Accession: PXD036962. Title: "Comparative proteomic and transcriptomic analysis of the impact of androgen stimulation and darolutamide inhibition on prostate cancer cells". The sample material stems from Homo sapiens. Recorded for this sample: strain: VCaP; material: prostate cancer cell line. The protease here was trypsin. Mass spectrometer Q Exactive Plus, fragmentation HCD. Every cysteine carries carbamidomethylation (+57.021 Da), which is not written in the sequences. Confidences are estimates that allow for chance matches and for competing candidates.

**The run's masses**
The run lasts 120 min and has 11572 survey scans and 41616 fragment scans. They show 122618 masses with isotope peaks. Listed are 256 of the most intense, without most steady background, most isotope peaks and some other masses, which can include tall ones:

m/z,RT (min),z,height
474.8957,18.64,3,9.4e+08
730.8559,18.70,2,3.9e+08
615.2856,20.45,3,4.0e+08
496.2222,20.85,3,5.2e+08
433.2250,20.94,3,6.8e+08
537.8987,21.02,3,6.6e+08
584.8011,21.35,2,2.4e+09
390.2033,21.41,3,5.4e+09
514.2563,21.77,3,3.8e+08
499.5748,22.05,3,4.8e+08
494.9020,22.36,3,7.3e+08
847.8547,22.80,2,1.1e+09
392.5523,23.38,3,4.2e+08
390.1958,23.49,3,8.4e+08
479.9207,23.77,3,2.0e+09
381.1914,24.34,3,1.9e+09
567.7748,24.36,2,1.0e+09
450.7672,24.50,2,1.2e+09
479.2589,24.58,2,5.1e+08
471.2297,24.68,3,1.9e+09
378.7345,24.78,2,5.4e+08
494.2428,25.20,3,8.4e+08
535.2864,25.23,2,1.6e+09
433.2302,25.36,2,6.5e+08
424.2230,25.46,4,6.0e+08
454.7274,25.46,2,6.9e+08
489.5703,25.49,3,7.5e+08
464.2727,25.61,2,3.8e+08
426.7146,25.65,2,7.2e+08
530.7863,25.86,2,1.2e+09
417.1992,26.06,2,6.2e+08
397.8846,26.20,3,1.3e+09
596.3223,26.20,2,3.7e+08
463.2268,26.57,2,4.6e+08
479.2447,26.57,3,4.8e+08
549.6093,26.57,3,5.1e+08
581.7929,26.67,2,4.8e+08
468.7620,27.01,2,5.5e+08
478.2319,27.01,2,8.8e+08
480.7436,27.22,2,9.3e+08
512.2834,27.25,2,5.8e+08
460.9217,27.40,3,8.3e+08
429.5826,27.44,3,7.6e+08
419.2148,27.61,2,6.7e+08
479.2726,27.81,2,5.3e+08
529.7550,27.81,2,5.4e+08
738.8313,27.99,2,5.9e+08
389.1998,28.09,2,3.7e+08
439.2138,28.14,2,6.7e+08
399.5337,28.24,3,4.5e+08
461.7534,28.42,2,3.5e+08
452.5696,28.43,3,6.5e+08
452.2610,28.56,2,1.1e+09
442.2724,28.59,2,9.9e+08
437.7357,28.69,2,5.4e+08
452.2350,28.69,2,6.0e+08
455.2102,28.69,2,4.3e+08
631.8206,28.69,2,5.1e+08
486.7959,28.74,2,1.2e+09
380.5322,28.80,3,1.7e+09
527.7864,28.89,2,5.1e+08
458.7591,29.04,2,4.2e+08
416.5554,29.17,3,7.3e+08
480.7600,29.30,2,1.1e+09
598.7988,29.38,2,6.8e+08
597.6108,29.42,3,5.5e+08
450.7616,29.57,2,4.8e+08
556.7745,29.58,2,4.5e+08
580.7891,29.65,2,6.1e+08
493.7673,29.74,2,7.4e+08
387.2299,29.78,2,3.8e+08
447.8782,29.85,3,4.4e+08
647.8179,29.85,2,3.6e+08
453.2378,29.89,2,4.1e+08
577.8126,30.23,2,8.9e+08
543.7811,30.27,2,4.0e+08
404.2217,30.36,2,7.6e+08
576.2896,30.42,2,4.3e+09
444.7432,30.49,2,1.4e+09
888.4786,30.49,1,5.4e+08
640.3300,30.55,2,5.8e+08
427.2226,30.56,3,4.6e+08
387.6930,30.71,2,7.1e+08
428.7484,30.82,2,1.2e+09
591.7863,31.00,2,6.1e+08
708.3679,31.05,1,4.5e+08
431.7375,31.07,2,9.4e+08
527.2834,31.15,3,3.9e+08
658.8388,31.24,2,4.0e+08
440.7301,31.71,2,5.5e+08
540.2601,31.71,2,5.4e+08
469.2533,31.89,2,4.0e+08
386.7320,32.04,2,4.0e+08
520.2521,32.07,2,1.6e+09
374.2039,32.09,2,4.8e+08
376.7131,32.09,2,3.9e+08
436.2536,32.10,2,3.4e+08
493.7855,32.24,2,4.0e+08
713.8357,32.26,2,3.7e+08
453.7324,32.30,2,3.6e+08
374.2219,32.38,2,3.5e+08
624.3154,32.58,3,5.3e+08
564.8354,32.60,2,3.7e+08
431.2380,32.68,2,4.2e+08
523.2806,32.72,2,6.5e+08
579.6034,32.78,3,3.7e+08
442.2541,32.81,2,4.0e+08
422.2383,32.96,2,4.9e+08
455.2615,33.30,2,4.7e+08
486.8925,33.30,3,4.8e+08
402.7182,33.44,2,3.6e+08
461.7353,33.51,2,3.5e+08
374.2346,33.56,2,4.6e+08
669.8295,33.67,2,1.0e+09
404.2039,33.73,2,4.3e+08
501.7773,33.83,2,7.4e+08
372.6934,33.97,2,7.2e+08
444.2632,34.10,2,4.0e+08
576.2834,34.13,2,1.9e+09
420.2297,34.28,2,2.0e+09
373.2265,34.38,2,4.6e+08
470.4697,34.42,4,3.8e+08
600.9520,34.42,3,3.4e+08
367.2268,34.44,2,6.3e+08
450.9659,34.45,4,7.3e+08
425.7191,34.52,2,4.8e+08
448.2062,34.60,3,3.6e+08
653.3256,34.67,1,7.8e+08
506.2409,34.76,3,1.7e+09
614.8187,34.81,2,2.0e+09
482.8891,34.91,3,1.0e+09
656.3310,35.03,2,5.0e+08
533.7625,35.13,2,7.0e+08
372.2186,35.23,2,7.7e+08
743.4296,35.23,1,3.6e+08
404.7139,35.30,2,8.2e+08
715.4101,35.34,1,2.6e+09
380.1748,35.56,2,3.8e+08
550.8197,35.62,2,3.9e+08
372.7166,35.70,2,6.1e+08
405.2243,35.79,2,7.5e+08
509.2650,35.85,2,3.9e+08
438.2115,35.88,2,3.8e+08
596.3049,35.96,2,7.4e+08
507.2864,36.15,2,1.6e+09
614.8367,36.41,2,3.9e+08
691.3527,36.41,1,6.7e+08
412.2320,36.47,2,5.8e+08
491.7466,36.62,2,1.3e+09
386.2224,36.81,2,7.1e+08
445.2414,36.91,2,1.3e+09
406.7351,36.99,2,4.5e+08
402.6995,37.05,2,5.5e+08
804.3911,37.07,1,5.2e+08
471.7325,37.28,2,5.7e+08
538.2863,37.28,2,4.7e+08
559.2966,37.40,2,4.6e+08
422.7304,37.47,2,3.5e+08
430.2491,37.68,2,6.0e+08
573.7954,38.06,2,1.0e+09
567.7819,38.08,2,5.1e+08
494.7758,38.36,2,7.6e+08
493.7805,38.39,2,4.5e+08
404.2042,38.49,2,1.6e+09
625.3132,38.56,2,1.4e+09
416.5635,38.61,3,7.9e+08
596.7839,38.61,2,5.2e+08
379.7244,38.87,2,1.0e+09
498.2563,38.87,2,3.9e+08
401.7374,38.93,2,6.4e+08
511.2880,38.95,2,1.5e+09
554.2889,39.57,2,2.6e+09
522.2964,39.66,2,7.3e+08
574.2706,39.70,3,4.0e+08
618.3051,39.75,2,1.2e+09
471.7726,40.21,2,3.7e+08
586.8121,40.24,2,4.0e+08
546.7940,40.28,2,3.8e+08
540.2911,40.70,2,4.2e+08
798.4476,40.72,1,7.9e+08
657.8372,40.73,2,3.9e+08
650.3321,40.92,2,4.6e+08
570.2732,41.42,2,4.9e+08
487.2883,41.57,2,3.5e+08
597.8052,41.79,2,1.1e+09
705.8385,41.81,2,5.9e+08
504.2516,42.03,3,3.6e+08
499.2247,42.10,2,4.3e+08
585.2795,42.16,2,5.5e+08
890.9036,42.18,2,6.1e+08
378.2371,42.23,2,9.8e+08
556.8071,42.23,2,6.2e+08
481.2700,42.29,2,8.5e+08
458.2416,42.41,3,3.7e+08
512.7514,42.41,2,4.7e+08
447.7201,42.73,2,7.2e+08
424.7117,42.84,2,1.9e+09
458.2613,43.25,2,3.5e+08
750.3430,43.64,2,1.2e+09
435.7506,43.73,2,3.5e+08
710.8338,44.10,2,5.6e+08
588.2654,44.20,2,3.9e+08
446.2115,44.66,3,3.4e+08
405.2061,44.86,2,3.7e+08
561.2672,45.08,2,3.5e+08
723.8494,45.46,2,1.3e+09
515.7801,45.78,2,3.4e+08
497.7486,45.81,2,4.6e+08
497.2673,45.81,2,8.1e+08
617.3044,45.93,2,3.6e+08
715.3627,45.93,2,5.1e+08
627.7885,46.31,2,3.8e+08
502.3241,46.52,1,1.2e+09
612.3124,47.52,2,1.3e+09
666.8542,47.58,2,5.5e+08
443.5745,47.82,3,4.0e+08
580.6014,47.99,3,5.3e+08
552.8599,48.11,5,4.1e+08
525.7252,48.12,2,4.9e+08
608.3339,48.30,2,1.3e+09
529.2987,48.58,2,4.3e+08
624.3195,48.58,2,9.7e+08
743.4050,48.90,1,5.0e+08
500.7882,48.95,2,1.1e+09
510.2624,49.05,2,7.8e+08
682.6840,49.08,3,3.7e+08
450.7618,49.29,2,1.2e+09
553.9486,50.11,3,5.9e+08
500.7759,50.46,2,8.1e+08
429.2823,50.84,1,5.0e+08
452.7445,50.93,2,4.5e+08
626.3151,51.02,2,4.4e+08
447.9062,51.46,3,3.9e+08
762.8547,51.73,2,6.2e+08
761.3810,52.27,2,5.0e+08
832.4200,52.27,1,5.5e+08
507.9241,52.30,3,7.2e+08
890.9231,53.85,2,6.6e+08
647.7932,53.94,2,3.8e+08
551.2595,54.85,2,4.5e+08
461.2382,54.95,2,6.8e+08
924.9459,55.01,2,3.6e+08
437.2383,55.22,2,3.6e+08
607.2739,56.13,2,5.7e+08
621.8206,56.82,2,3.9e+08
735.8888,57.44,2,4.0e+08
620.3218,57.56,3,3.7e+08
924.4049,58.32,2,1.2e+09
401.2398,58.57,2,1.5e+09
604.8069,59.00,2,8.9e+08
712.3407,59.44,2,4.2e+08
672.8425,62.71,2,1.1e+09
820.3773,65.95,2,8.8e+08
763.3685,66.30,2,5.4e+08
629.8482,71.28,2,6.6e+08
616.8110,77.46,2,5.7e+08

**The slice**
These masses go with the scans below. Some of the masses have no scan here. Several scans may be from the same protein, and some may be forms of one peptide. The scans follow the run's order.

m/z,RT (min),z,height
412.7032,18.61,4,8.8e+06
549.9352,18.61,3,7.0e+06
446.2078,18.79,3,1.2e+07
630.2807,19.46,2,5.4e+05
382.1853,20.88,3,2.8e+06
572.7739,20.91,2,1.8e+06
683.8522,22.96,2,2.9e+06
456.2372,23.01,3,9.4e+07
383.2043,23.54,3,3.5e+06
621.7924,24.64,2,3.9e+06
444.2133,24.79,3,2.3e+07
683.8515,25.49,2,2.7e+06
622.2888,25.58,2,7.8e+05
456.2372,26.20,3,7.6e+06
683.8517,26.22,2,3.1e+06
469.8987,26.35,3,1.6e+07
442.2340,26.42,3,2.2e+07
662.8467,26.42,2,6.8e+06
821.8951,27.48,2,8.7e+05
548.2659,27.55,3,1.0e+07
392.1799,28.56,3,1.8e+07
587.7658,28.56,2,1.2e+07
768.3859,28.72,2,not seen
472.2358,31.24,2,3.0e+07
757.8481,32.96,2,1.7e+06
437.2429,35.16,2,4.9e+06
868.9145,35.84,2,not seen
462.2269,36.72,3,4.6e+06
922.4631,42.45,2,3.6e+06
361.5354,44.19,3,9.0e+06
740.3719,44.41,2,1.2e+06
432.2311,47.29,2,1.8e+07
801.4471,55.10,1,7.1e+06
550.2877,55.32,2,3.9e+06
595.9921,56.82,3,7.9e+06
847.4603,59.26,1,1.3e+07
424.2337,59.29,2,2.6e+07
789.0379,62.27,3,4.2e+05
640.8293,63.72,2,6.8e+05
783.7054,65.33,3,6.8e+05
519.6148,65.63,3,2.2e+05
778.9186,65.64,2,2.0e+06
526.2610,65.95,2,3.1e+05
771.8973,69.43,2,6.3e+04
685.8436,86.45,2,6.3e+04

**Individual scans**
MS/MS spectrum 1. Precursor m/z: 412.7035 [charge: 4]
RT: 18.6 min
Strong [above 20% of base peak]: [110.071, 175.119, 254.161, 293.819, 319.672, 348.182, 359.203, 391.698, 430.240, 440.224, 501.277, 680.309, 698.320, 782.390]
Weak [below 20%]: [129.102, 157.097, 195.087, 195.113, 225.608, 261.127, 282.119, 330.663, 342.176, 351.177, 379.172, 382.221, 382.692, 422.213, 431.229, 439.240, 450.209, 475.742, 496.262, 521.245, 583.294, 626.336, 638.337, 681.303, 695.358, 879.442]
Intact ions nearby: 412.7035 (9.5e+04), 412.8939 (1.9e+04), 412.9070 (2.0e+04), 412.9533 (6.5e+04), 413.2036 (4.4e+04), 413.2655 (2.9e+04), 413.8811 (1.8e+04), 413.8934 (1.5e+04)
Possible identities:
1) RPQGGSDAPSGHAAPSR | 99%
Annotation: 110.07 imm(H); 175.12 y1; 195.09 internal-GH; 254.16 b2; 282.12 internal-SGH; 293.82 y9^3+; 319.67 y6^2+; 342.18 y3-NH3; 348.18 y7^2+; 359.20 y3; 379.17 internal-PSGH; 382.22 b3; 382.69 y8-H2O^2+; 391.70 y8^2+; 422.21 b4-NH3; 430.24 y4; 439.24 b4; 440.22 y9^2+; 450.21 internal-PSGHA; 475.74 y10^2+; 496.26 b5; 501.28 y5; 521.25 internal-PSGHAA; 583.29 b6; 638.34 y6; 680.31 b7-H2O; 695.36 y7; 698.32 b7; 782.39 y8; 879.44 y9

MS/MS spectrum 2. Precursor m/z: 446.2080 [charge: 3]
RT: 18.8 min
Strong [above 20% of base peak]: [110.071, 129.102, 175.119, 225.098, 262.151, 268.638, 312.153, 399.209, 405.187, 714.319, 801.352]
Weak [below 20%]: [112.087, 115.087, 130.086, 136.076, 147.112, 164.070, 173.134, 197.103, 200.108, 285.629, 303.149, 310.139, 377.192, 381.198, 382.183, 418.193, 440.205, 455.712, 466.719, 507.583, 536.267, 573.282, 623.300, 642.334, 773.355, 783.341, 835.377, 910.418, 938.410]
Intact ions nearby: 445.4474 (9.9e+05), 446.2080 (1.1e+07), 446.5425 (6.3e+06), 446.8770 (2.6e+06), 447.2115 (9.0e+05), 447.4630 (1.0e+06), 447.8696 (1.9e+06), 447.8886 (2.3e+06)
Possible identities:
1) (+27.99)-YGRPPDSHHSR | 90%
Annotation: 110.07 imm(H); 112.09 imm(R-NH3); 136.08 imm(Y); 164.07 a1; 175.12 y1; 197.10 internal-SH-CO; 200.11 y3^2+; 225.10 internal-SH; 262.15 y2; 268.64 y4^2+; 303.15 y5-H2O^2+; 310.14 internal-PPD; 312.15 y5^2+; 377.19 a3; 381.20 y3-H2O; 382.18 y3-NH3; 399.21 y3; 405.19 b3; 418.19 y7^2+; 440.21 precursor-H2O^3+; 466.72 y8^2+; 536.27 y4; 573.28 y10^2+; 623.30 y5; 714.32 b6; 773.36 a7; 783.34 b7-H2O; 801.35 b7; 835.38 y7; 910.42 a8; 938.41 b8

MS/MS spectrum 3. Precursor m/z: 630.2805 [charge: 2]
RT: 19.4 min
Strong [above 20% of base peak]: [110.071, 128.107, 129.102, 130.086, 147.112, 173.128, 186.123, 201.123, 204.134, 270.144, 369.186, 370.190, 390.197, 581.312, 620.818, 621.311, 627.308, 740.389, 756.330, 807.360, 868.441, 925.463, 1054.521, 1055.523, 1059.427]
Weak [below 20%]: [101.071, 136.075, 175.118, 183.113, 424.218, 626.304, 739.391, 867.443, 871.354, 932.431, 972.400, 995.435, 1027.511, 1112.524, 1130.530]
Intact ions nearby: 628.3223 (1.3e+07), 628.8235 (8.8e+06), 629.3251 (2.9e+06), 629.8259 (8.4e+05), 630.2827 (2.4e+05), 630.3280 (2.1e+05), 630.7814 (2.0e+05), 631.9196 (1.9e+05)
Possible identities:
1) VTSTN(+0.98)NM(+15.99)AYNK | 95%
Annotation: 129.10 y1-H2O; 130.09 y1-NH3; 136.08 imm(Y); 147.11 y1; 173.13 a2; 183.11 b2-H2O; 201.12 b2; 270.14 b3-H2O; 424.22 y3; 756.33 y6; 807.36 y7-CH4SO; 871.35 y7; 972.40 y8; 995.44 y9-CH4SO; 1059.43 y9

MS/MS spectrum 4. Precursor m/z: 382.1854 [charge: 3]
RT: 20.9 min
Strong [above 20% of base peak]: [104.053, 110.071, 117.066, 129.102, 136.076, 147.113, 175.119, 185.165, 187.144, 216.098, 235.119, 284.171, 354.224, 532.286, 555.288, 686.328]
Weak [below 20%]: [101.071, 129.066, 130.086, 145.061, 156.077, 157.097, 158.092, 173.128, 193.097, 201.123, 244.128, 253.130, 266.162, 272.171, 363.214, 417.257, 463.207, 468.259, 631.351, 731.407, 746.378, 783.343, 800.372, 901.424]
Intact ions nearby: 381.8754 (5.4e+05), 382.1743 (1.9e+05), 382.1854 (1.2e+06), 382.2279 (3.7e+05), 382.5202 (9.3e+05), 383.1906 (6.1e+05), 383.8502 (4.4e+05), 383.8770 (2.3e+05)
Possible identities:
1) SGVTNMSSPHK | 99%
Annotation: 104.05 imm(M); 110.07 imm(H); 117.07 a2; 129.10 y1-H2O; 130.09 y1-NH3; 145.06 b2; 147.11 y1; 244.13 b3; 266.16 y2-H2O; 284.17 y2; 363.21 y3-H2O; 468.26 y4; 555.29 y5; 686.33 y6; 783.34 y7-NH3; 800.37 y7; 901.42 y8

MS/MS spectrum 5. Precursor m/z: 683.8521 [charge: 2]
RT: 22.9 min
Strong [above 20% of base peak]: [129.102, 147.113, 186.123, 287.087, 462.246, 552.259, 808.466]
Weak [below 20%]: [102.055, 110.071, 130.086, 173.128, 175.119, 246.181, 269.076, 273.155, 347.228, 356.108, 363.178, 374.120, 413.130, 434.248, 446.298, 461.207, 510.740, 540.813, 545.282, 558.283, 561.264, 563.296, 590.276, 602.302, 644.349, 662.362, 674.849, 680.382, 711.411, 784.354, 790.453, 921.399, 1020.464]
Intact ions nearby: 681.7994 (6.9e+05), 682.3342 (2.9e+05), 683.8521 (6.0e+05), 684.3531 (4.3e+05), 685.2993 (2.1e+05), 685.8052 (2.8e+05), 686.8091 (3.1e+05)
Possible identities:
1) (+27.99)-EESGKPGAHVTVK | 85%
Annotation: 102.06 imm(E); 110.07 imm(H); 129.10 y1-H2O; 130.09 y1-NH3; 147.11 y1; 186.12 internal-GK; 246.18 y2; 269.08 b2-H2O; 273.16 internal-SGK; 287.09 b2; 347.23 y3; 356.11 b3-H2O; 363.18 internal-PGAH; 374.12 b3; 413.13 b4-H2O; 446.30 y4; 461.21 b9^2+; 462.25 internal-PGAHV; 510.74 b10^2+; 540.81 y11^2+; 552.26 b11-H2O^2+; 561.26 b11^2+; 563.30 internal-PGAHVT; 674.85 precursor-H2O^2+; 711.41 y7; 784.35 b8; 790.45 y8-H2O; 808.47 y8; 921.40 b9; 1020.46 b10

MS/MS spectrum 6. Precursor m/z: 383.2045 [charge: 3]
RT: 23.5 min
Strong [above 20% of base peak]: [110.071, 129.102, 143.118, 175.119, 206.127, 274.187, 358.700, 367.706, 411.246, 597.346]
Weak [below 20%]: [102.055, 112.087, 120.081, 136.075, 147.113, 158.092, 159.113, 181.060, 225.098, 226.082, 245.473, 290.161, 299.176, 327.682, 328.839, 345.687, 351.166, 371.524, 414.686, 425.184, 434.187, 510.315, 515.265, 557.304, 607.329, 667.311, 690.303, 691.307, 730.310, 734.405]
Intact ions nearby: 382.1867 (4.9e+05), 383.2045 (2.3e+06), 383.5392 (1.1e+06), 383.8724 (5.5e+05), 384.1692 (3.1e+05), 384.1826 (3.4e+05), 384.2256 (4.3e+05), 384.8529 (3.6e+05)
Possible identities:
1) ENGLHSVHVR | 99%
Annotation: 102.06 a1; 110.07 imm(H); 112.09 imm(R-NH3); 158.09 y1-NH3; 175.12 y1; 206.13 y3^2+; 225.10 internal-HS; 226.08 b2-H2O; 274.19 y2; 299.18 y5^2+; 358.70 y6-H2O^2+; 367.71 y6^2+; 411.25 y3; 510.32 y4; 597.35 y5; 734.41 y6

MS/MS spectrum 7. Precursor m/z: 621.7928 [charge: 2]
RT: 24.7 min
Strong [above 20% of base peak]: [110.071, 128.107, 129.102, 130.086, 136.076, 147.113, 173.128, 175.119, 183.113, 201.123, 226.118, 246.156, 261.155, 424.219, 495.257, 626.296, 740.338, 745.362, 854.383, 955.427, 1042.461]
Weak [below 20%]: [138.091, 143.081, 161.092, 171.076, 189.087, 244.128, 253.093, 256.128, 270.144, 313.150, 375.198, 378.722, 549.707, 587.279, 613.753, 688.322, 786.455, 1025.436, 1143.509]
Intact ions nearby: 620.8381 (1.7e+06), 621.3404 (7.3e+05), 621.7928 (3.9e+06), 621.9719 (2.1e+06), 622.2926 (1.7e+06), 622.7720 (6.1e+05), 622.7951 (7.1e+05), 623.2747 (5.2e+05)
Compared with scan 3, the neutral mass is about 16.98 Da lighter. The peaks in common include scan 3's b2, y1 and y3. Shifted by that mass: that scan's y7 to 854.38, y8 to 955.43, y9 to 1042.46.
Possible identities:
1) VTSTNNMAYNK | 99%
Annotation: 129.10 y1-H2O; 130.09 y1-NH3; 136.08 imm(Y); 147.11 y1; 161.09 internal-TS-CO; 171.08 internal-TS-H2O; 173.13 a2; 183.11 b2-H2O; 189.09 internal-TS; 201.12 b2; 244.13 y2-NH3; 261.16 y2; 270.14 b3-H2O; 424.22 y3; 495.26 y4; 626.30 y5; 740.34 y6; 854.38 y7; 955.43 y8; 1025.44 y9-NH3; 1042.46 y9; 1143.51 y10

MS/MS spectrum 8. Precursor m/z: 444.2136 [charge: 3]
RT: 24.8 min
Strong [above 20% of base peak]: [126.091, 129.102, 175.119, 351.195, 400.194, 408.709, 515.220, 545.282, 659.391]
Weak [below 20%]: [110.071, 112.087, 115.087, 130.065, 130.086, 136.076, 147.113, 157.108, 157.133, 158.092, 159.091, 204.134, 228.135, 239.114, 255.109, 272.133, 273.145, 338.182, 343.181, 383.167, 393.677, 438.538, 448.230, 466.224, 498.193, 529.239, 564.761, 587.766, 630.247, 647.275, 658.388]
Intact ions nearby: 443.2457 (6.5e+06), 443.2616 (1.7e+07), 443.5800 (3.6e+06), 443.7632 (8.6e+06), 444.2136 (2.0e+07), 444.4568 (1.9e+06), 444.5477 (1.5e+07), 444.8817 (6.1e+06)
Possible identities:
1) RGADDDRPSWR | 99%
Annotation: 112.09 imm(R-NH3); 157.11 y1-H2O; 158.09 y1-NH3; 159.09 imm(W); 175.12 y1; 272.13 internal-DR; 273.15 y4^2+; 351.20 y5^2+; 383.17 b4-NH3; 393.68 b7^2+; 400.19 b4; 408.71 y6^2+; 438.54 precursor-NH3^3+; 448.23 y3; 466.22 y7^2+; 498.19 b5-NH3; 515.22 b5; 545.28 y4; 587.77 y10^2+; 630.25 b6

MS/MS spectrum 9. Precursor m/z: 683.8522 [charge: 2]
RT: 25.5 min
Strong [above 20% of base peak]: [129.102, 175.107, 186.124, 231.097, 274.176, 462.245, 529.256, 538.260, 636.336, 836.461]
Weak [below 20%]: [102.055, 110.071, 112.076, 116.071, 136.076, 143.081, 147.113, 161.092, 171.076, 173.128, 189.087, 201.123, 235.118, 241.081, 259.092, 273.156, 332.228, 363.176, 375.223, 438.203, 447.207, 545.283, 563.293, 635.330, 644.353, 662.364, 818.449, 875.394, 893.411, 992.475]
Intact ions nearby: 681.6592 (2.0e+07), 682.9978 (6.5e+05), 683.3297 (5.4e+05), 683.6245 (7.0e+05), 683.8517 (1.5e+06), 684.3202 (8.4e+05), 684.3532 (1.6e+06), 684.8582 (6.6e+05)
Possible identities:
1) EESGKPGAHVT(+27.99)VK | 30%
Annotation: 102.06 a1; 110.07 imm(H); 129.10 y1-H2O; 147.11 y1; 231.10 a2; 241.08 b2-H2O; 259.09 b2; 273.16 internal-SGK; 363.18 internal-PGAH; 375.22 y3; 438.20 b9-H2O^2+; 447.21 b9^2+; 462.25 internal-PGAHV; 818.45 y8-H2O; 836.46 y8; 875.39 b9-H2O; 893.41 b9; 992.48 b10

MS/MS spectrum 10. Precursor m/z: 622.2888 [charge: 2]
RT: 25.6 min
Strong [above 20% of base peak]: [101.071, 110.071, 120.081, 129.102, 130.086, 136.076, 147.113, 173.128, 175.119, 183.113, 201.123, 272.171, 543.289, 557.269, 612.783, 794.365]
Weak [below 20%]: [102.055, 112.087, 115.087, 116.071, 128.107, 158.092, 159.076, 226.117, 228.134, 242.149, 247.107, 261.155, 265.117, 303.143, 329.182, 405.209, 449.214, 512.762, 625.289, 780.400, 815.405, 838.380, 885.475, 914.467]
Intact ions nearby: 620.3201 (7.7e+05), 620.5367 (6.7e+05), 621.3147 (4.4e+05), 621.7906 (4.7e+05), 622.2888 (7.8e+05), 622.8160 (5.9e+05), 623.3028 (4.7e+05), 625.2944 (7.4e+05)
Possible identities:
1) VTSTNN(+0.98)MAYNK | 20%
2) EYRPYETER picked at isotope +1 | 15%
3) VTSTN(+0.98)NMAYNK | 15%
4) VTSTNNMAYNK picked at isotope +1 | 5%
Annotation, assuming the first: 129.10 y1-H2O; 130.09 y1-NH3; 136.08 imm(Y); 147.11 y1; 173.13 a2; 183.11 b2-H2O; 201.12 b2; 261.16 y2

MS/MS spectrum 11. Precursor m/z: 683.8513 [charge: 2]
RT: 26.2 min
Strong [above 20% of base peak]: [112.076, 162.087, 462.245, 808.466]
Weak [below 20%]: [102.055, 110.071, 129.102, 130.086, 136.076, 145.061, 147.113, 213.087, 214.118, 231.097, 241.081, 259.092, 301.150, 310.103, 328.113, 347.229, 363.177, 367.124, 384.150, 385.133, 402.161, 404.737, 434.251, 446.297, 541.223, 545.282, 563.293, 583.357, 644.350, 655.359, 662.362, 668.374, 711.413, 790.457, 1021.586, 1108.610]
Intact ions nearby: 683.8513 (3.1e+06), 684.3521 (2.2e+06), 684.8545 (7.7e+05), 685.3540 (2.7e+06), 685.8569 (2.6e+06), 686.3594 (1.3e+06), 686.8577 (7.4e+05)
Same precursor as scan 5, but 3 min later. A modification may sit on another residue here, which would move the fragments between the two sites. Recurring here: that scan's y1, y3, y4, y7 and y8.
Possible identities:
1) EESGK(+27.99)PGAHVTVK | 90%
Annotation: 102.06 a1; 110.07 imm(H); 129.10 y1-H2O; 130.09 y1-NH3; 145.06 internal-SG; 147.11 y1; 214.12 internal-GK(+27.99); 231.10 a2; 241.08 b2-H2O; 259.09 b2; 301.15 internal-SGK(+27.99); 328.11 b3-H2O; 347.23 y3; 363.18 internal-PGAH; 385.13 b4-H2O; 404.74 y8^2+; 446.30 y4; 462.25 internal-PGAHV; 541.22 b5-H2O; 563.29 internal-PGAHVT; 583.36 y5; 711.41 y7; 790.46 y8-H2O; 808.47 y8; 1021.59 y10; 1108.61 y11

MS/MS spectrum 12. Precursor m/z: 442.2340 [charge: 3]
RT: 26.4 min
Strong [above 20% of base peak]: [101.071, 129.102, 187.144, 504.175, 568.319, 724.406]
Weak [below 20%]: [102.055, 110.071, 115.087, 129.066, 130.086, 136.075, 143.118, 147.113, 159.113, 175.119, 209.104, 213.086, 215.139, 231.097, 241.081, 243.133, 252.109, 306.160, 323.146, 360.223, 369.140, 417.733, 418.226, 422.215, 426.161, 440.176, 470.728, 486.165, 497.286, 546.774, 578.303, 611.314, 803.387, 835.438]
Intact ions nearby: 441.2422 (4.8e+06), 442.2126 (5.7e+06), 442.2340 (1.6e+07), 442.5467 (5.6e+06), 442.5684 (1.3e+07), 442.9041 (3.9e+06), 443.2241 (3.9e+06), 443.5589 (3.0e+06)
Possible identities:
1) TLEEQGVAHNVK | 99%
Annotation: 101.07 imm(Q); 102.06 imm(E); 110.07 imm(H); 129.10 y1-H2O; 130.09 y1-NH3; 147.11 y1; 187.14 a2; 209.10 internal-AH; 215.14 b2; 243.13 internal-LE; 252.11 internal-HN; 323.15 internal-AHN; 360.22 y3; 418.23 y8-NH3^2+; 422.22 internal-VAHN; 497.29 y4; 546.77 y10-H2O^2+; 568.32 y5; 724.41 y7; 835.44 y8-NH3

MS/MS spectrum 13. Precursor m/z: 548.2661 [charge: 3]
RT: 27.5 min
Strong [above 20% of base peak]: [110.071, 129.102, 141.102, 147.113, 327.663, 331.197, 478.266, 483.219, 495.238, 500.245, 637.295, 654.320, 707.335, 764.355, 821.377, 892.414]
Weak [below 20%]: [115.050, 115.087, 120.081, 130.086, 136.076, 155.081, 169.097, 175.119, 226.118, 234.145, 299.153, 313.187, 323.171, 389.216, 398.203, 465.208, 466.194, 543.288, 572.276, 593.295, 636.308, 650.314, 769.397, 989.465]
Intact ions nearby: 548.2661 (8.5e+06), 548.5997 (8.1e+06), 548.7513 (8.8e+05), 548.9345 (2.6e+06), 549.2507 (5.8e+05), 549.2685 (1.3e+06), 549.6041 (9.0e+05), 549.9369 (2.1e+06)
Possible identities:
1) KDQQPGPAGGGGDFPSK | 99%
Annotation: 115.05 internal-GG; 120.08 imm(F); 129.10 y1-H2O; 130.09 y1-NH3; 141.10 internal-PA-CO; 147.11 y1; 155.08 internal-PG; 169.10 internal-PA; 226.12 b2-H2O; 234.15 y2; 299.15 b5^2+; 313.19 y3-H2O; 323.17 internal-PGPA; 327.66 b6^2+; 331.20 y3; 478.27 y4; 483.22 b4-NH3; 495.24 y11^2+; 500.25 b4; 572.28 y13^2+; 593.30 y5; 636.31 y14^2+; 637.30 b6-NH3; 650.31 y6; 654.32 b6; 707.34 y7; 764.36 y8; 821.38 y9; 892.41 y10; 989.47 y11

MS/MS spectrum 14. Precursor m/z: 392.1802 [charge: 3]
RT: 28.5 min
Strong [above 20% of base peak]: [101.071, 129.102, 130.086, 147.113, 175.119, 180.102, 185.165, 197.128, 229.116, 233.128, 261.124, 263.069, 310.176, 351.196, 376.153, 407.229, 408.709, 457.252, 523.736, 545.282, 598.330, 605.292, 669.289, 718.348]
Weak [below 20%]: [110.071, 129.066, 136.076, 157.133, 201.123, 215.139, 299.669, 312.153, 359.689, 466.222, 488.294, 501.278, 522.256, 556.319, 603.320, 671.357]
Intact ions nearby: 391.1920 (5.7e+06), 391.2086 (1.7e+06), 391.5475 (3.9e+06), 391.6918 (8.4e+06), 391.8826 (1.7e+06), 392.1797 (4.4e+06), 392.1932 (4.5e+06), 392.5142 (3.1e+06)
Compared with scan 8, this peptide measures about 156.10 Da lighter. Shared peaks include scan 8's y1, y4, y5^2+, y6^2+ and y7^2+.
Possible identities:
1) GADDDRPSWR | 99%
Annotation: 101.07 a2; 129.07 b2; 175.12 y1; 351.20 y5^2+; 408.71 y6^2+; 466.22 y7^2+; 523.74 y8^2+; 545.28 y4

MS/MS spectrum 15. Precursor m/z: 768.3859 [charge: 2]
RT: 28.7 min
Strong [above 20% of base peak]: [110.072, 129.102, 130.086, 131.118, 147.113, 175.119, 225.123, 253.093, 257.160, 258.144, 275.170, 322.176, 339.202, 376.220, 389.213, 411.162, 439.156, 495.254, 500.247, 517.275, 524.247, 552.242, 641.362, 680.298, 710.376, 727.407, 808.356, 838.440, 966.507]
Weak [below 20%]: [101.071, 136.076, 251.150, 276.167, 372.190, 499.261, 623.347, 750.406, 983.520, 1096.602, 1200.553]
Possible identities:
1) ADDHLQQPLQNQK picked at isotope +1 | 99%
Annotation: 101.07 imm(Q); 110.07 imm(H); 129.10 y1-H2O; 130.09 y1-NH3; 147.11 y1; 251.15 internal-HL; 253.09 internal-DH; 257.16 y2-H2O; 258.14 y2-NH3; 275.17 y2; 339.20 internal-QPL; 372.19 y3-NH3; 389.21 y3; 411.16 a4; 439.16 b4; 499.26 y4-H2O; 500.25 y4-NH3; 517.28 y4; 524.25 a5; 552.24 b5; 680.30 b6; 710.38 y6-NH3; 727.41 y6; 808.36 b7; 838.44 y7-NH3; 983.52 y8; 1096.60 y9

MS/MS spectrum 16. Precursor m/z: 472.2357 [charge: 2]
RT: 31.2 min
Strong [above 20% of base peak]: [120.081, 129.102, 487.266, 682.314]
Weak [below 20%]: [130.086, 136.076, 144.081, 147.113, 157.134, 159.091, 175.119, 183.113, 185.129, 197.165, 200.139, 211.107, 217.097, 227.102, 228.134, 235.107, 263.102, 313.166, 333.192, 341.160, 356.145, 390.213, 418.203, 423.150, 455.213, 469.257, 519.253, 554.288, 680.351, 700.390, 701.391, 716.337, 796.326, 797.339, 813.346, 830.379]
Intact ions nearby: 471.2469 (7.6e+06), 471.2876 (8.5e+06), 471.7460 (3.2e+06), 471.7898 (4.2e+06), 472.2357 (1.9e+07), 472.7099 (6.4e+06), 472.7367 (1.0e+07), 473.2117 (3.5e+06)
Possible identities:
1) LNNDPGWK | 99%
Annotation: 129.10 y1-H2O; 130.09 y1-NH3; 147.11 y1; 159.09 imm(W); 200.14 a2; 211.11 b2-NH3; 228.13 b2; 333.19 y2; 341.16 internal-PGW; 390.21 y3; 469.26 y4-H2O; 487.27 y4; 716.34 y6; 813.35 y7-NH3; 830.38 y7

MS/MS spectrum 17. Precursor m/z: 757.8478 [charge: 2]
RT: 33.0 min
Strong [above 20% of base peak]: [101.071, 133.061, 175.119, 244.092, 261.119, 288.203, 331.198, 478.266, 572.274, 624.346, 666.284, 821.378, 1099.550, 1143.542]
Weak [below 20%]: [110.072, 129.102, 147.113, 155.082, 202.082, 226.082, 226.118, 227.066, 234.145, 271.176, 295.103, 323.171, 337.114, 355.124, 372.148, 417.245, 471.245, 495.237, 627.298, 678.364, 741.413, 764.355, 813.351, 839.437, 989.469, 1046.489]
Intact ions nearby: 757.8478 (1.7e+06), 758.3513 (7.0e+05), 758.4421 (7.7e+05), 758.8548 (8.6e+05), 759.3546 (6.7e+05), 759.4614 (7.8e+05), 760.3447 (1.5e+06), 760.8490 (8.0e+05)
Relative to scan 13, the neutral mass is about 128.10 Da lighter. The peaks in common include scan 13's y2, y3, y4, y8, y9, y11, y11^2+ and y13^2+. Shifted by that mass: scan 13's b4 to 372.15 (b3 here).
Possible identities:
1) DQQPGPAGGGGDFPSK | 99%
Annotation: 101.07 imm(Q); 129.10 y1-H2O; 147.11 y1; 155.08 internal-PG; 226.08 b2-H2O; 226.12 internal-QP; 227.07 b2-NH3; 234.15 y2; 244.09 b2; 323.17 internal-PGPA; 331.20 y3; 355.12 b3-NH3; 372.15 b3; 478.27 y4; 495.24 y11^2+; 572.27 y13^2+; 627.30 y14-H2O^2+; 764.36 y8; 821.38 y9; 989.47 y11; 1046.49 y12; 1143.54 y13

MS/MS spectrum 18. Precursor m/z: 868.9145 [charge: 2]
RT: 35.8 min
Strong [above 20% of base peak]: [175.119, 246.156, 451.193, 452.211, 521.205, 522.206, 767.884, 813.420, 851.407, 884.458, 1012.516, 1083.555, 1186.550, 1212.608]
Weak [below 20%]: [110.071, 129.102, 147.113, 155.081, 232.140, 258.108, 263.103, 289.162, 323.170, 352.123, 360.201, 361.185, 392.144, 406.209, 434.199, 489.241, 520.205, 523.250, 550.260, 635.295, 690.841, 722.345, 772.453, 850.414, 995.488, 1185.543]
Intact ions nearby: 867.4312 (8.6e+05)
Possible identities:
1) DSPGPAEAQAPAGVEAGGR | 99%
Annotation: 155.08 internal-PG; 175.12 y1; 232.14 y2; 258.11 internal-EAG; 289.16 y3; 323.17 internal-PGPA; 360.20 y4; 452.21 internal-PGPAE; 489.24 y5; 523.25 internal-PGPAEA; 690.84 y15^2+; 767.88 y17^2+; 813.42 y9; 884.46 y10; 995.49 y11-NH3; 1012.52 y11; 1083.56 y12

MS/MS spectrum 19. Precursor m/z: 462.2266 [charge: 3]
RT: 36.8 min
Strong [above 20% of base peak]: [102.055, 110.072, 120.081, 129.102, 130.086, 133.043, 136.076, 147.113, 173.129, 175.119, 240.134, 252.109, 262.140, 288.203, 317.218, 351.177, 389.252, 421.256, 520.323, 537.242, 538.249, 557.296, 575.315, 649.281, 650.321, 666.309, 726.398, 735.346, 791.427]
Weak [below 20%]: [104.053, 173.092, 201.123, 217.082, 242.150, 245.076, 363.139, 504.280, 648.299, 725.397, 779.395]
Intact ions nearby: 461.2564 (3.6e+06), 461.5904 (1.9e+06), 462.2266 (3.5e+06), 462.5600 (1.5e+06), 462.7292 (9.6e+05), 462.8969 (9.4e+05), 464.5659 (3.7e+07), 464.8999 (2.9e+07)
Possible identities:
1) NHVGELCGETLR | 99%
Annotation: 102.06 imm(E); 110.07 imm(H); 133.04 imm(C(cam)); 175.12 y1; 252.11 b2; 288.20 y2; 351.18 b3; 389.25 y3; 537.24 b5; 575.32 y5; 650.32 b6; 735.35 y6

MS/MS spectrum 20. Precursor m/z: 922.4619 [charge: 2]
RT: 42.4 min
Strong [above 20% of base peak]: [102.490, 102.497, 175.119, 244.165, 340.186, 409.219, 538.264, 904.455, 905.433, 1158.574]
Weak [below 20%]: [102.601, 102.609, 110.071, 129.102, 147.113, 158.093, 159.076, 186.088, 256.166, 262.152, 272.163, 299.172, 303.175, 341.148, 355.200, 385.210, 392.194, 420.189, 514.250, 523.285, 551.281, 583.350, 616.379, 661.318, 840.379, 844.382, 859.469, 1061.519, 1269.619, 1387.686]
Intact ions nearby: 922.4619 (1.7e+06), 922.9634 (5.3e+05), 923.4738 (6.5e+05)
Possible identities:
1) SALGQTQPSDQDTLVQR | 99%
Annotation: 158.09 y1-NH3; 159.08 b2; 175.12 y1; 244.17 a3; 272.16 b3; 299.17 internal-LGQ; 303.18 y2; 616.38 y5; 859.47 y7; 1061.52 y9; 1158.57 y10; 1269.62 y11-NH3; 1387.69 y12

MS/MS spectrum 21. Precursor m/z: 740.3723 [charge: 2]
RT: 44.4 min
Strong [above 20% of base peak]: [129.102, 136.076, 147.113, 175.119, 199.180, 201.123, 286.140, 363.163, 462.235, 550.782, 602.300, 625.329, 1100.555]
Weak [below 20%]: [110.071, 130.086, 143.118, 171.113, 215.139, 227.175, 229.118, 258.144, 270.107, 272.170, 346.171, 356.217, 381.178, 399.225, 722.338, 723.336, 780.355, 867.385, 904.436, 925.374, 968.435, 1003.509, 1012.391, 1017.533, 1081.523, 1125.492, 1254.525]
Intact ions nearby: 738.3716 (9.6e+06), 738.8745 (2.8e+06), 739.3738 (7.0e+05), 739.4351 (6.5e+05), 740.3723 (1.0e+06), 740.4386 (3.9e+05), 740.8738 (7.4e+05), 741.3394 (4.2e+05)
Possible identities:
1) ADVIITSGGVSM(+15.99)GEK | 98%
Annotation: 129.10 y1-H2O; 130.09 y1-NH3; 147.11 y1; 258.14 a3; 286.14 b3; 399.23 b4; 723.34 y7; 780.36 y8; 867.39 y9; 904.44 y10-CH4SO; 968.44 y10; 1081.52 y11

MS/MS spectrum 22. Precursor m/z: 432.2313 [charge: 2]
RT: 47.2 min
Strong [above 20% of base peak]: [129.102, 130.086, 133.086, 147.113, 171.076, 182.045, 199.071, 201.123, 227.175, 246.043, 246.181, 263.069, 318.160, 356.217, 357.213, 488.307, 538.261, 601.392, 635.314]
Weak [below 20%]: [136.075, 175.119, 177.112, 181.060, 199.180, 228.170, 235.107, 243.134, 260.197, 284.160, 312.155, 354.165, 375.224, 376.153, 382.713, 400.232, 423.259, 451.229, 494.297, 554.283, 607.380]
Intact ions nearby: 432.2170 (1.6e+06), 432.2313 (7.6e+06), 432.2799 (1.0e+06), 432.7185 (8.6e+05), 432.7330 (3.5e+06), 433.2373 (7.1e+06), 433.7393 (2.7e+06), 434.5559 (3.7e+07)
Possible identities:
1) DM(+15.99)LLEVK | 99%
Annotation: 129.10 y1-H2O; 130.09 y1-NH3; 147.11 y1; 199.07 b2-CH4SO; 228.17 y2-H2O; 246.18 y2; 263.07 b2; 312.16 b3-CH4SO; 356.22 internal-LLE; 357.21 y3-H2O; 375.22 y3; 376.15 b3; 400.23 precursor-CH4SO^2+; 488.31 y4; 554.28 b5-CH4SO; 601.39 y5

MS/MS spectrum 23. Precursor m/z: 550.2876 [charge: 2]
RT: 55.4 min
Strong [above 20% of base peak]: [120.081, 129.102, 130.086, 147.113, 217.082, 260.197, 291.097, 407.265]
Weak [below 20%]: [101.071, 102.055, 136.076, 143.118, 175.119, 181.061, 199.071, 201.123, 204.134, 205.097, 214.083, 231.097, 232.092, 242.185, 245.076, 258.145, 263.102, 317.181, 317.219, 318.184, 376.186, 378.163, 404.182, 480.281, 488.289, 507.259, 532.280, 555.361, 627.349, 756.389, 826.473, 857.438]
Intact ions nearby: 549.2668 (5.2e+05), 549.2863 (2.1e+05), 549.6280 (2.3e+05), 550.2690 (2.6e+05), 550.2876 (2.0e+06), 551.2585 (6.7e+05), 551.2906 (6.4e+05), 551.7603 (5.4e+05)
Possible identities:
1) IETAYDFIK | 85%
Annotation: 102.06 imm(E); 120.08 imm(F); 129.10 y1-H2O; 130.09 y1-NH3; 136.08 imm(Y); 147.11 y1; 231.10 internal-ET; 242.19 y2-H2O; 260.20 y2; 263.10 internal-DF; 376.19 internal-DFI; 407.27 y3; 756.39 y6; 857.44 y7

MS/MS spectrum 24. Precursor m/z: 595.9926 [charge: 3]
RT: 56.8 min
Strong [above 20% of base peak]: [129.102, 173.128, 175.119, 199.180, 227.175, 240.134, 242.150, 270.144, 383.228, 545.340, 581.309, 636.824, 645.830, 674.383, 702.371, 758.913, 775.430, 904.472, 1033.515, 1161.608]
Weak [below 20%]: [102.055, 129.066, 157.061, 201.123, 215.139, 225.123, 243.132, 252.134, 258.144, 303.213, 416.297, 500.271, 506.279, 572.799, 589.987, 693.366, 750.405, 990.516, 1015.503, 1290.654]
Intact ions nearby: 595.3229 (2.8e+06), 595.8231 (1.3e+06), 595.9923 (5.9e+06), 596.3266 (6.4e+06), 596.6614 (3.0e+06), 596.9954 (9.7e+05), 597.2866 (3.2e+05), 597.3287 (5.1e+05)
Possible identities:
1) (+27.99)-QIILEKEETEELKR | 90%
Annotation: 102.06 imm(E); 129.07 a1; 157.06 b1; 175.12 y1; 199.18 internal-II-CO; 215.14 internal-LE-CO; 225.12 internal-LE-H2O; 227.18 internal-II; 240.13 internal-EK-H2O; 242.15 a2; 243.13 internal-LE; 252.13 b2-H2O; 258.14 internal-EK; 270.14 b2; 303.21 y2; 383.23 b3; 416.30 y3; 500.27 internal-LEKE; 506.28 y12^3+; 545.34 y4; 572.80 y9-NH3^2+; 581.31 y9^2+; 589.99 precursor-H2O^3+; 636.82 y10-H2O^2+; 645.83 y10^2+; 674.38 y5; 693.37 y11-H2O^2+; 702.37 y11^2+; 750.41 y12-NH3^2+; 758.91 y12^2+; 775.43 y6; 904.47 y7; 1015.50 y8-H2O; 1033.52 y8; 1161.61 y9; 1290.65 y10

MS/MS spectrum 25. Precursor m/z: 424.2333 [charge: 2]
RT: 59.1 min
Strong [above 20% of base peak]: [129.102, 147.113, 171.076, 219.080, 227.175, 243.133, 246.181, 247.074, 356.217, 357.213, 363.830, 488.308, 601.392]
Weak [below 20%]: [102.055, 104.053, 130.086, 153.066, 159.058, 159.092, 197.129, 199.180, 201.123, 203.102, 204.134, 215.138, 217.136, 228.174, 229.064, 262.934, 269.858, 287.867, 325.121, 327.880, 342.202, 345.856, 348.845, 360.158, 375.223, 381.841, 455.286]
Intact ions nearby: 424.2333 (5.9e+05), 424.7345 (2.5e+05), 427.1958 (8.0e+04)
Compared with scan 22, this peptide measures about 16.00 Da lighter. Shared peaks include that scan's y1, y2, y3, y4 and y5. Moved by the same mass: that scan's b2 to 247.07, b3 to 360.16.
Possible identities:
1) DMLLEVK | 98%
Annotation: 102.06 imm(E); 104.05 imm(M); 129.10 y1-H2O; 130.09 y1-NH3; 147.11 y1; 199.18 internal-LL-CO; 215.14 internal-LE-CO; 219.08 a2; 227.18 internal-LL; 229.06 b2-H2O; 243.13 internal-LE; 246.18 y2; 247.07 b2; 342.20 internal-LEV; 356.22 internal-LLE; 357.21 y3-H2O; 360.16 b3; 375.22 y3; 455.29 internal-LLEV; 488.31 y4; 601.39 y5

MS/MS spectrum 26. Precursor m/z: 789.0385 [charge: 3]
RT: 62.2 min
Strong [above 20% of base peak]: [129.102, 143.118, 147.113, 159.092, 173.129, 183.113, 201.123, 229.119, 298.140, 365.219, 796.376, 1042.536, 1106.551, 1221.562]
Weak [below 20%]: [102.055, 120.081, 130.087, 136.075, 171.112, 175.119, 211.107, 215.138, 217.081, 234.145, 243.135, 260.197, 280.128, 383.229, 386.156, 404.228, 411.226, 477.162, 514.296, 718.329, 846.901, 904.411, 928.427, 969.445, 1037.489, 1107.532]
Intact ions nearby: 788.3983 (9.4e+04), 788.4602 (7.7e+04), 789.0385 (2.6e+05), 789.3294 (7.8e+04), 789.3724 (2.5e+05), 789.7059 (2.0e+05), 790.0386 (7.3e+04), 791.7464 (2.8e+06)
Possible identities:
1) EVSIEDTGVDVDPEKLEM(+15.99)ESK | 99%
Annotation: 102.06 a1; 129.10 y1-H2O; 130.09 y1-NH3; 147.11 y1; 201.12 a2; 211.11 b2-H2O; 215.14 internal-IE-CO; 217.08 internal-DT; 229.12 b2; 234.15 y2; 243.14 internal-IE; 298.14 b3-H2O; 411.23 b4-H2O; 718.33 y12^2+; 796.38 y14^2+; 846.90 y15^2+; 904.41 y16^2+; 928.43 b17^2+; 1042.54 y9-CH4SO; 1106.55 y9; 1221.56 y10

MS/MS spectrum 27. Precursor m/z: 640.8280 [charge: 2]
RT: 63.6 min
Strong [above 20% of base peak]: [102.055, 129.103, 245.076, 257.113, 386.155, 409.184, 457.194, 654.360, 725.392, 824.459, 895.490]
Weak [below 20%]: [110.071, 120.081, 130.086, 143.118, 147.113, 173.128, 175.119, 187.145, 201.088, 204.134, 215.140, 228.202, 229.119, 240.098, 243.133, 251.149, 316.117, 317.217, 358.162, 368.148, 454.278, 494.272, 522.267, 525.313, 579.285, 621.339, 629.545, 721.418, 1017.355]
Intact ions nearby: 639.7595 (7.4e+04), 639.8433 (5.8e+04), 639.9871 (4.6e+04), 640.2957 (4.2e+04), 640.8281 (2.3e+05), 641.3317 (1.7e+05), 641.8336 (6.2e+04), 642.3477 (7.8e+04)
Possible identities:
1) (+27.99)-LDEAVAEAHLGK | 90%
Annotation: 102.06 imm(E); 110.07 imm(H); 129.10 y1-H2O; 130.09 y1-NH3; 147.11 y1; 201.09 internal-EA; 204.13 y2; 229.12 a2; 245.08 internal-DE; 251.15 internal-HL; 257.11 b2; 317.22 y3; 358.16 a3; 368.15 b3-H2O; 386.16 b3; 409.18 internal-AEAH; 454.28 y4; 457.19 b4; 525.31 y5; 654.36 y6; 725.39 y7; 824.46 y8; 895.49 y9

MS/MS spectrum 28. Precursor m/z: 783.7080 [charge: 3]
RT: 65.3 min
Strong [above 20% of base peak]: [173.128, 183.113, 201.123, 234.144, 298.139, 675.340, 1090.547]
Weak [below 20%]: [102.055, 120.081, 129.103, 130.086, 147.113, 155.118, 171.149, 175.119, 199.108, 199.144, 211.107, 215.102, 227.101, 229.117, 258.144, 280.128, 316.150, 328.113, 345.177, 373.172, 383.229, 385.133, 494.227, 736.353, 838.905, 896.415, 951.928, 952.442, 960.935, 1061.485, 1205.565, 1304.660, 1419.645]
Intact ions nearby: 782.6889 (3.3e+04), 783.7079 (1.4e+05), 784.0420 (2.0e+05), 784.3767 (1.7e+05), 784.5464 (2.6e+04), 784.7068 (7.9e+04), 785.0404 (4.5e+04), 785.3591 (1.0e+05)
Relative to scan 26, this peptide measures about 15.99 Da lighter. Shared peaks include that scan's b2, y1 and y2. Moved by the same mass, divided by the ion's charge: scan 26's y9 to 1090.55, y10 to 1205.57, y15^2+ to 838.91, y16^2+ to 896.42.
Possible identities:
1) EVSIEDTGVDVDPEKLEMESK | 99%
Annotation: 102.06 a1; 129.10 y1-H2O; 130.09 y1-NH3; 147.11 y1; 199.11 internal-PE-CO; 201.12 a2; 211.11 b2-H2O; 215.10 internal-VD; 227.10 internal-PE; 229.12 b2; 234.14 y2; 258.14 internal-EK; 298.14 b3-H2O; 316.15 b3; 345.18 y3-H2O; 373.17 internal-DTGV; 494.23 y4; 736.35 y6; 838.91 y15^2+; 896.42 y16^2+; 951.93 y17-H2O^2+; 960.94 y17^2+; 1090.55 y9; 1205.57 y10; 1419.65 y12

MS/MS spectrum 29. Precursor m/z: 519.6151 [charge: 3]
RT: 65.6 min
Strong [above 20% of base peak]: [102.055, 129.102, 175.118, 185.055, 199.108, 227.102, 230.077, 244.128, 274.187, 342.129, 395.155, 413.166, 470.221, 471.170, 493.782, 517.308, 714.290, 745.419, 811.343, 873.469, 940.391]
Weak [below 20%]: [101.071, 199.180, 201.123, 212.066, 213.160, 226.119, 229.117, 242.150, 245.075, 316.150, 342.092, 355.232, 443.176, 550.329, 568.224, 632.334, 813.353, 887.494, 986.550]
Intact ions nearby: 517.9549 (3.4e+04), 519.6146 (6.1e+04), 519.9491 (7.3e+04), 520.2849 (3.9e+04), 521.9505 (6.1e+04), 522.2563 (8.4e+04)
Possible identities:
1) DNEVLLQIDKDVR | 99%
Annotation: 101.07 imm(Q); 102.06 imm(E); 175.12 y1; 212.07 b2-H2O; 230.08 b2; 274.19 y2; 342.09 b3-NH3; 355.23 internal-LLQ; 493.78 y8^2+; 517.31 y4; 550.33 y9^2+; 632.33 y5; 745.42 y6; 873.47 y7; 986.55 y8

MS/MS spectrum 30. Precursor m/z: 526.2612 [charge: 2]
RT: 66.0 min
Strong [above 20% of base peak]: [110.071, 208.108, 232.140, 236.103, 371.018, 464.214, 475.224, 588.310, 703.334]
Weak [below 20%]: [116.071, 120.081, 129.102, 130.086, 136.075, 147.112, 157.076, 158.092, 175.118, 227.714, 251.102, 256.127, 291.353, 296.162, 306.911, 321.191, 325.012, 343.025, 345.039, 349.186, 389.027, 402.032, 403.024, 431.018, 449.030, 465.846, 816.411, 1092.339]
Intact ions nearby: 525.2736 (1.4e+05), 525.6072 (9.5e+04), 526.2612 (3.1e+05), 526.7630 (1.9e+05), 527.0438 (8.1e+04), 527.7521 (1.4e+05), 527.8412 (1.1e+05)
Possible identities:
1) Q(+0.98)MTLLDMAK | 90%
Annotation: 129.10 y1-H2O; 130.09 y1-NH3; 147.11 y1; 349.19 y3; 464.21 y4; 475.22 b4; 588.31 b5; 703.33 b6

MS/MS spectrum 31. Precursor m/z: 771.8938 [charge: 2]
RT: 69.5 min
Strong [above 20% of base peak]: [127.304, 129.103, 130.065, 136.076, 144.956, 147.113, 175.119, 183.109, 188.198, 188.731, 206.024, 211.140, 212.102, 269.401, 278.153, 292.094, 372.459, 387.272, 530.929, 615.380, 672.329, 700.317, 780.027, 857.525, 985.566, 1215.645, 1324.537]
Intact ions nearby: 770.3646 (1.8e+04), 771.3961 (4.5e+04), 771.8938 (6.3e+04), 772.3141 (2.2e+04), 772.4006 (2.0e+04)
Possible identities:
1) NPDTEQELEVLVR picked at isotope +1 | 99%
Annotation: 175.12 y1; 212.10 b2; 387.27 y3; 615.38 y5; 985.57 y8; 1215.65 y10

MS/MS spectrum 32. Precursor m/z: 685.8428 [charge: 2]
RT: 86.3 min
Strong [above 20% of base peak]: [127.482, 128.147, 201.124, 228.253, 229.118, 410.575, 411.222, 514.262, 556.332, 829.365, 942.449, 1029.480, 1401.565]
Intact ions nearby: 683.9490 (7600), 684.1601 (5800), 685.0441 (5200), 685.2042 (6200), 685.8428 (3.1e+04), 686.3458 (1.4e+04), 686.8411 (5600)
Possible identities:
1) DIISIAEDED(-18.01)LR | 25%
2) DIISIAEDE(-18.01)DLR | 10%
Annotation, assuming the first: 201.12 a2; 229.12 b2; 411.22 b4-H2O; 514.26 y4; 829.37 y7; 942.45 y8; 1029.48 y9

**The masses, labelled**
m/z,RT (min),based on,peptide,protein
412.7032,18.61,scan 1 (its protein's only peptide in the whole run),RPQGGSDAPSGHAAPSR,ZNF414 (rests on one peptide)
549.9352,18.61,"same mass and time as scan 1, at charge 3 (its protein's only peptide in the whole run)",RPQGGSDAPSGHAAPSR,ZNF414 (rests on one peptide)
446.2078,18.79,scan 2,(+27.99)-YGRPPDSHHSR,SRSF2
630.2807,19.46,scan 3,VTSTN(+0.98)NM(+15.99)AYNK,PDLIM5
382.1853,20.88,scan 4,SGVTNMSSPHK,TBC1D13
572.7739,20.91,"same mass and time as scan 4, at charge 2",SGVTNMSSPHK,TBC1D13
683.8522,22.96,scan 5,(+27.99)-EESGKPGAHVTVK,HNRNPA2B1
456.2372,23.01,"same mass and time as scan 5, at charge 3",(+27.99)-EESGKPGAHVTVK,HNRNPA2B1
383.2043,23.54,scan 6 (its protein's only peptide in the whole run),ENGLHSVHVR,LRRC26 (rests on one peptide)
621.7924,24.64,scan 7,VTSTNNMAYNK,PDLIM5
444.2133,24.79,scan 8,RGADDDRPSWR,EIF3A
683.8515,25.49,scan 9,EESGKPGAHVT(+27.99)VK (only a guess),"HNRNPA2B1, if the peptide is right"
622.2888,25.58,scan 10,VTSTNN(+0.98)MAYNK (only a guess),"PDLIM5, if the peptide is right"
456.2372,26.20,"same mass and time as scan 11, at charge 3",EESGK(+27.99)PGAHVTVK,HNRNPA2B1
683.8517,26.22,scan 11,EESGK(+27.99)PGAHVTVK,HNRNPA2B1
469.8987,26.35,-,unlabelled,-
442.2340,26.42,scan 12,TLEEQGVAHNVK,NUB1
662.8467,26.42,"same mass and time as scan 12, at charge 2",TLEEQGVAHNVK,NUB1
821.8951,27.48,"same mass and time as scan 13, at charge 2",KDQQPGPAGGGGDFPSK,SF1
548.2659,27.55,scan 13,KDQQPGPAGGGGDFPSK,SF1
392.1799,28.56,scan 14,GADDDRPSWR,EIF3A
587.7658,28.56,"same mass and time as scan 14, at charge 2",GADDDRPSWR,EIF3A
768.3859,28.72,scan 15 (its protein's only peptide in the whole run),ADDHLQQPLQNQK picked at isotope +1,ZNF649 (rests on one peptide)
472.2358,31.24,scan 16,LNNDPGWK,XRN2
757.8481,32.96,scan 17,DQQPGPAGGGGDFPSK,SF1
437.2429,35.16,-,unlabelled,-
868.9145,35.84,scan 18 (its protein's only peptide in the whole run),DSPGPAEAQAPAGVEAGGR,SLC35F3 (rests on one peptide)
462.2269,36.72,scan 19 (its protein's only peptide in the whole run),NHVGELCGETLR,INTS5 (rests on one peptide)
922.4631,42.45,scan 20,SALGQTQPSDQDTLVQR,PDLIM5
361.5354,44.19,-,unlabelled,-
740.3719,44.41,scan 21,ADVIITSGGVSM(+15.99)GEK,GPHN
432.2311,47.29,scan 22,DM(+15.99)LLEVK,HK1
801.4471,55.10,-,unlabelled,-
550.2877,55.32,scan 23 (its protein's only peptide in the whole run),IETAYDFIK,PIWIL3 (rests on one peptide)
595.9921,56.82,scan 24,(+27.99)-QIILEKEETEELKR,XRCC6
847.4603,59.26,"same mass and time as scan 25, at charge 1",DMLLEVK,HK1
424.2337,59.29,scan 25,DMLLEVK,HK1
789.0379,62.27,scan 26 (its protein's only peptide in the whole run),EVSIEDTGVDVDPEKLEM(+15.99)ESK,CKAP2 (rests on one peptide)
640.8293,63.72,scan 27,(+27.99)-LDEAVAEAHLGK,AHCY
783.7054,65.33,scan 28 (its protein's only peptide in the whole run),EVSIEDTGVDVDPEKLEMESK,CKAP2 (rests on one peptide)
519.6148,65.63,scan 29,DNEVLLQIDKDVR,TBC1D13
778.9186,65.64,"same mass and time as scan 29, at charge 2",DNEVLLQIDKDVR,TBC1D13
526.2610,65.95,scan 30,Q(+0.98)MTLLDMAK,BAZ1B
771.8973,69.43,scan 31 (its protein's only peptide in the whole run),NPDTEQELEVLVR picked at isotope +1,VPS13D (rests on one peptide)
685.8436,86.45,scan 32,DIISIAEDED(-18.01)LR (only a guess),"XRCC6, if the peptide is right"

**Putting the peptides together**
- Scans 3, 7 and 20: 2 peptides of PDZ and LIM domain protein 5 (PDLIM5, Q96HC4). These scans cover residues 117-127 and 391-407 of its 596 residues. Scan 10 may belong here too.
- Scans 4 and 29: 2 peptides of TBC1 domain family member 13 (TBC1D13, Q9NVG8). These scans cover residues 116-128 and 177-187 of its 400 residues.
- Scans 8 and 14: 2 peptides of Eukaryotic translation initiation factor 3 subunit A (EIF3A, Q14152). These scans cover residues 980-990 of its 1382 residues.
- Scans 13 and 17: 2 peptides of Isoform 5 of Splicing factor 1 (SF1, Q15637-5). These scans cover residues 124-140 of its 673 residues.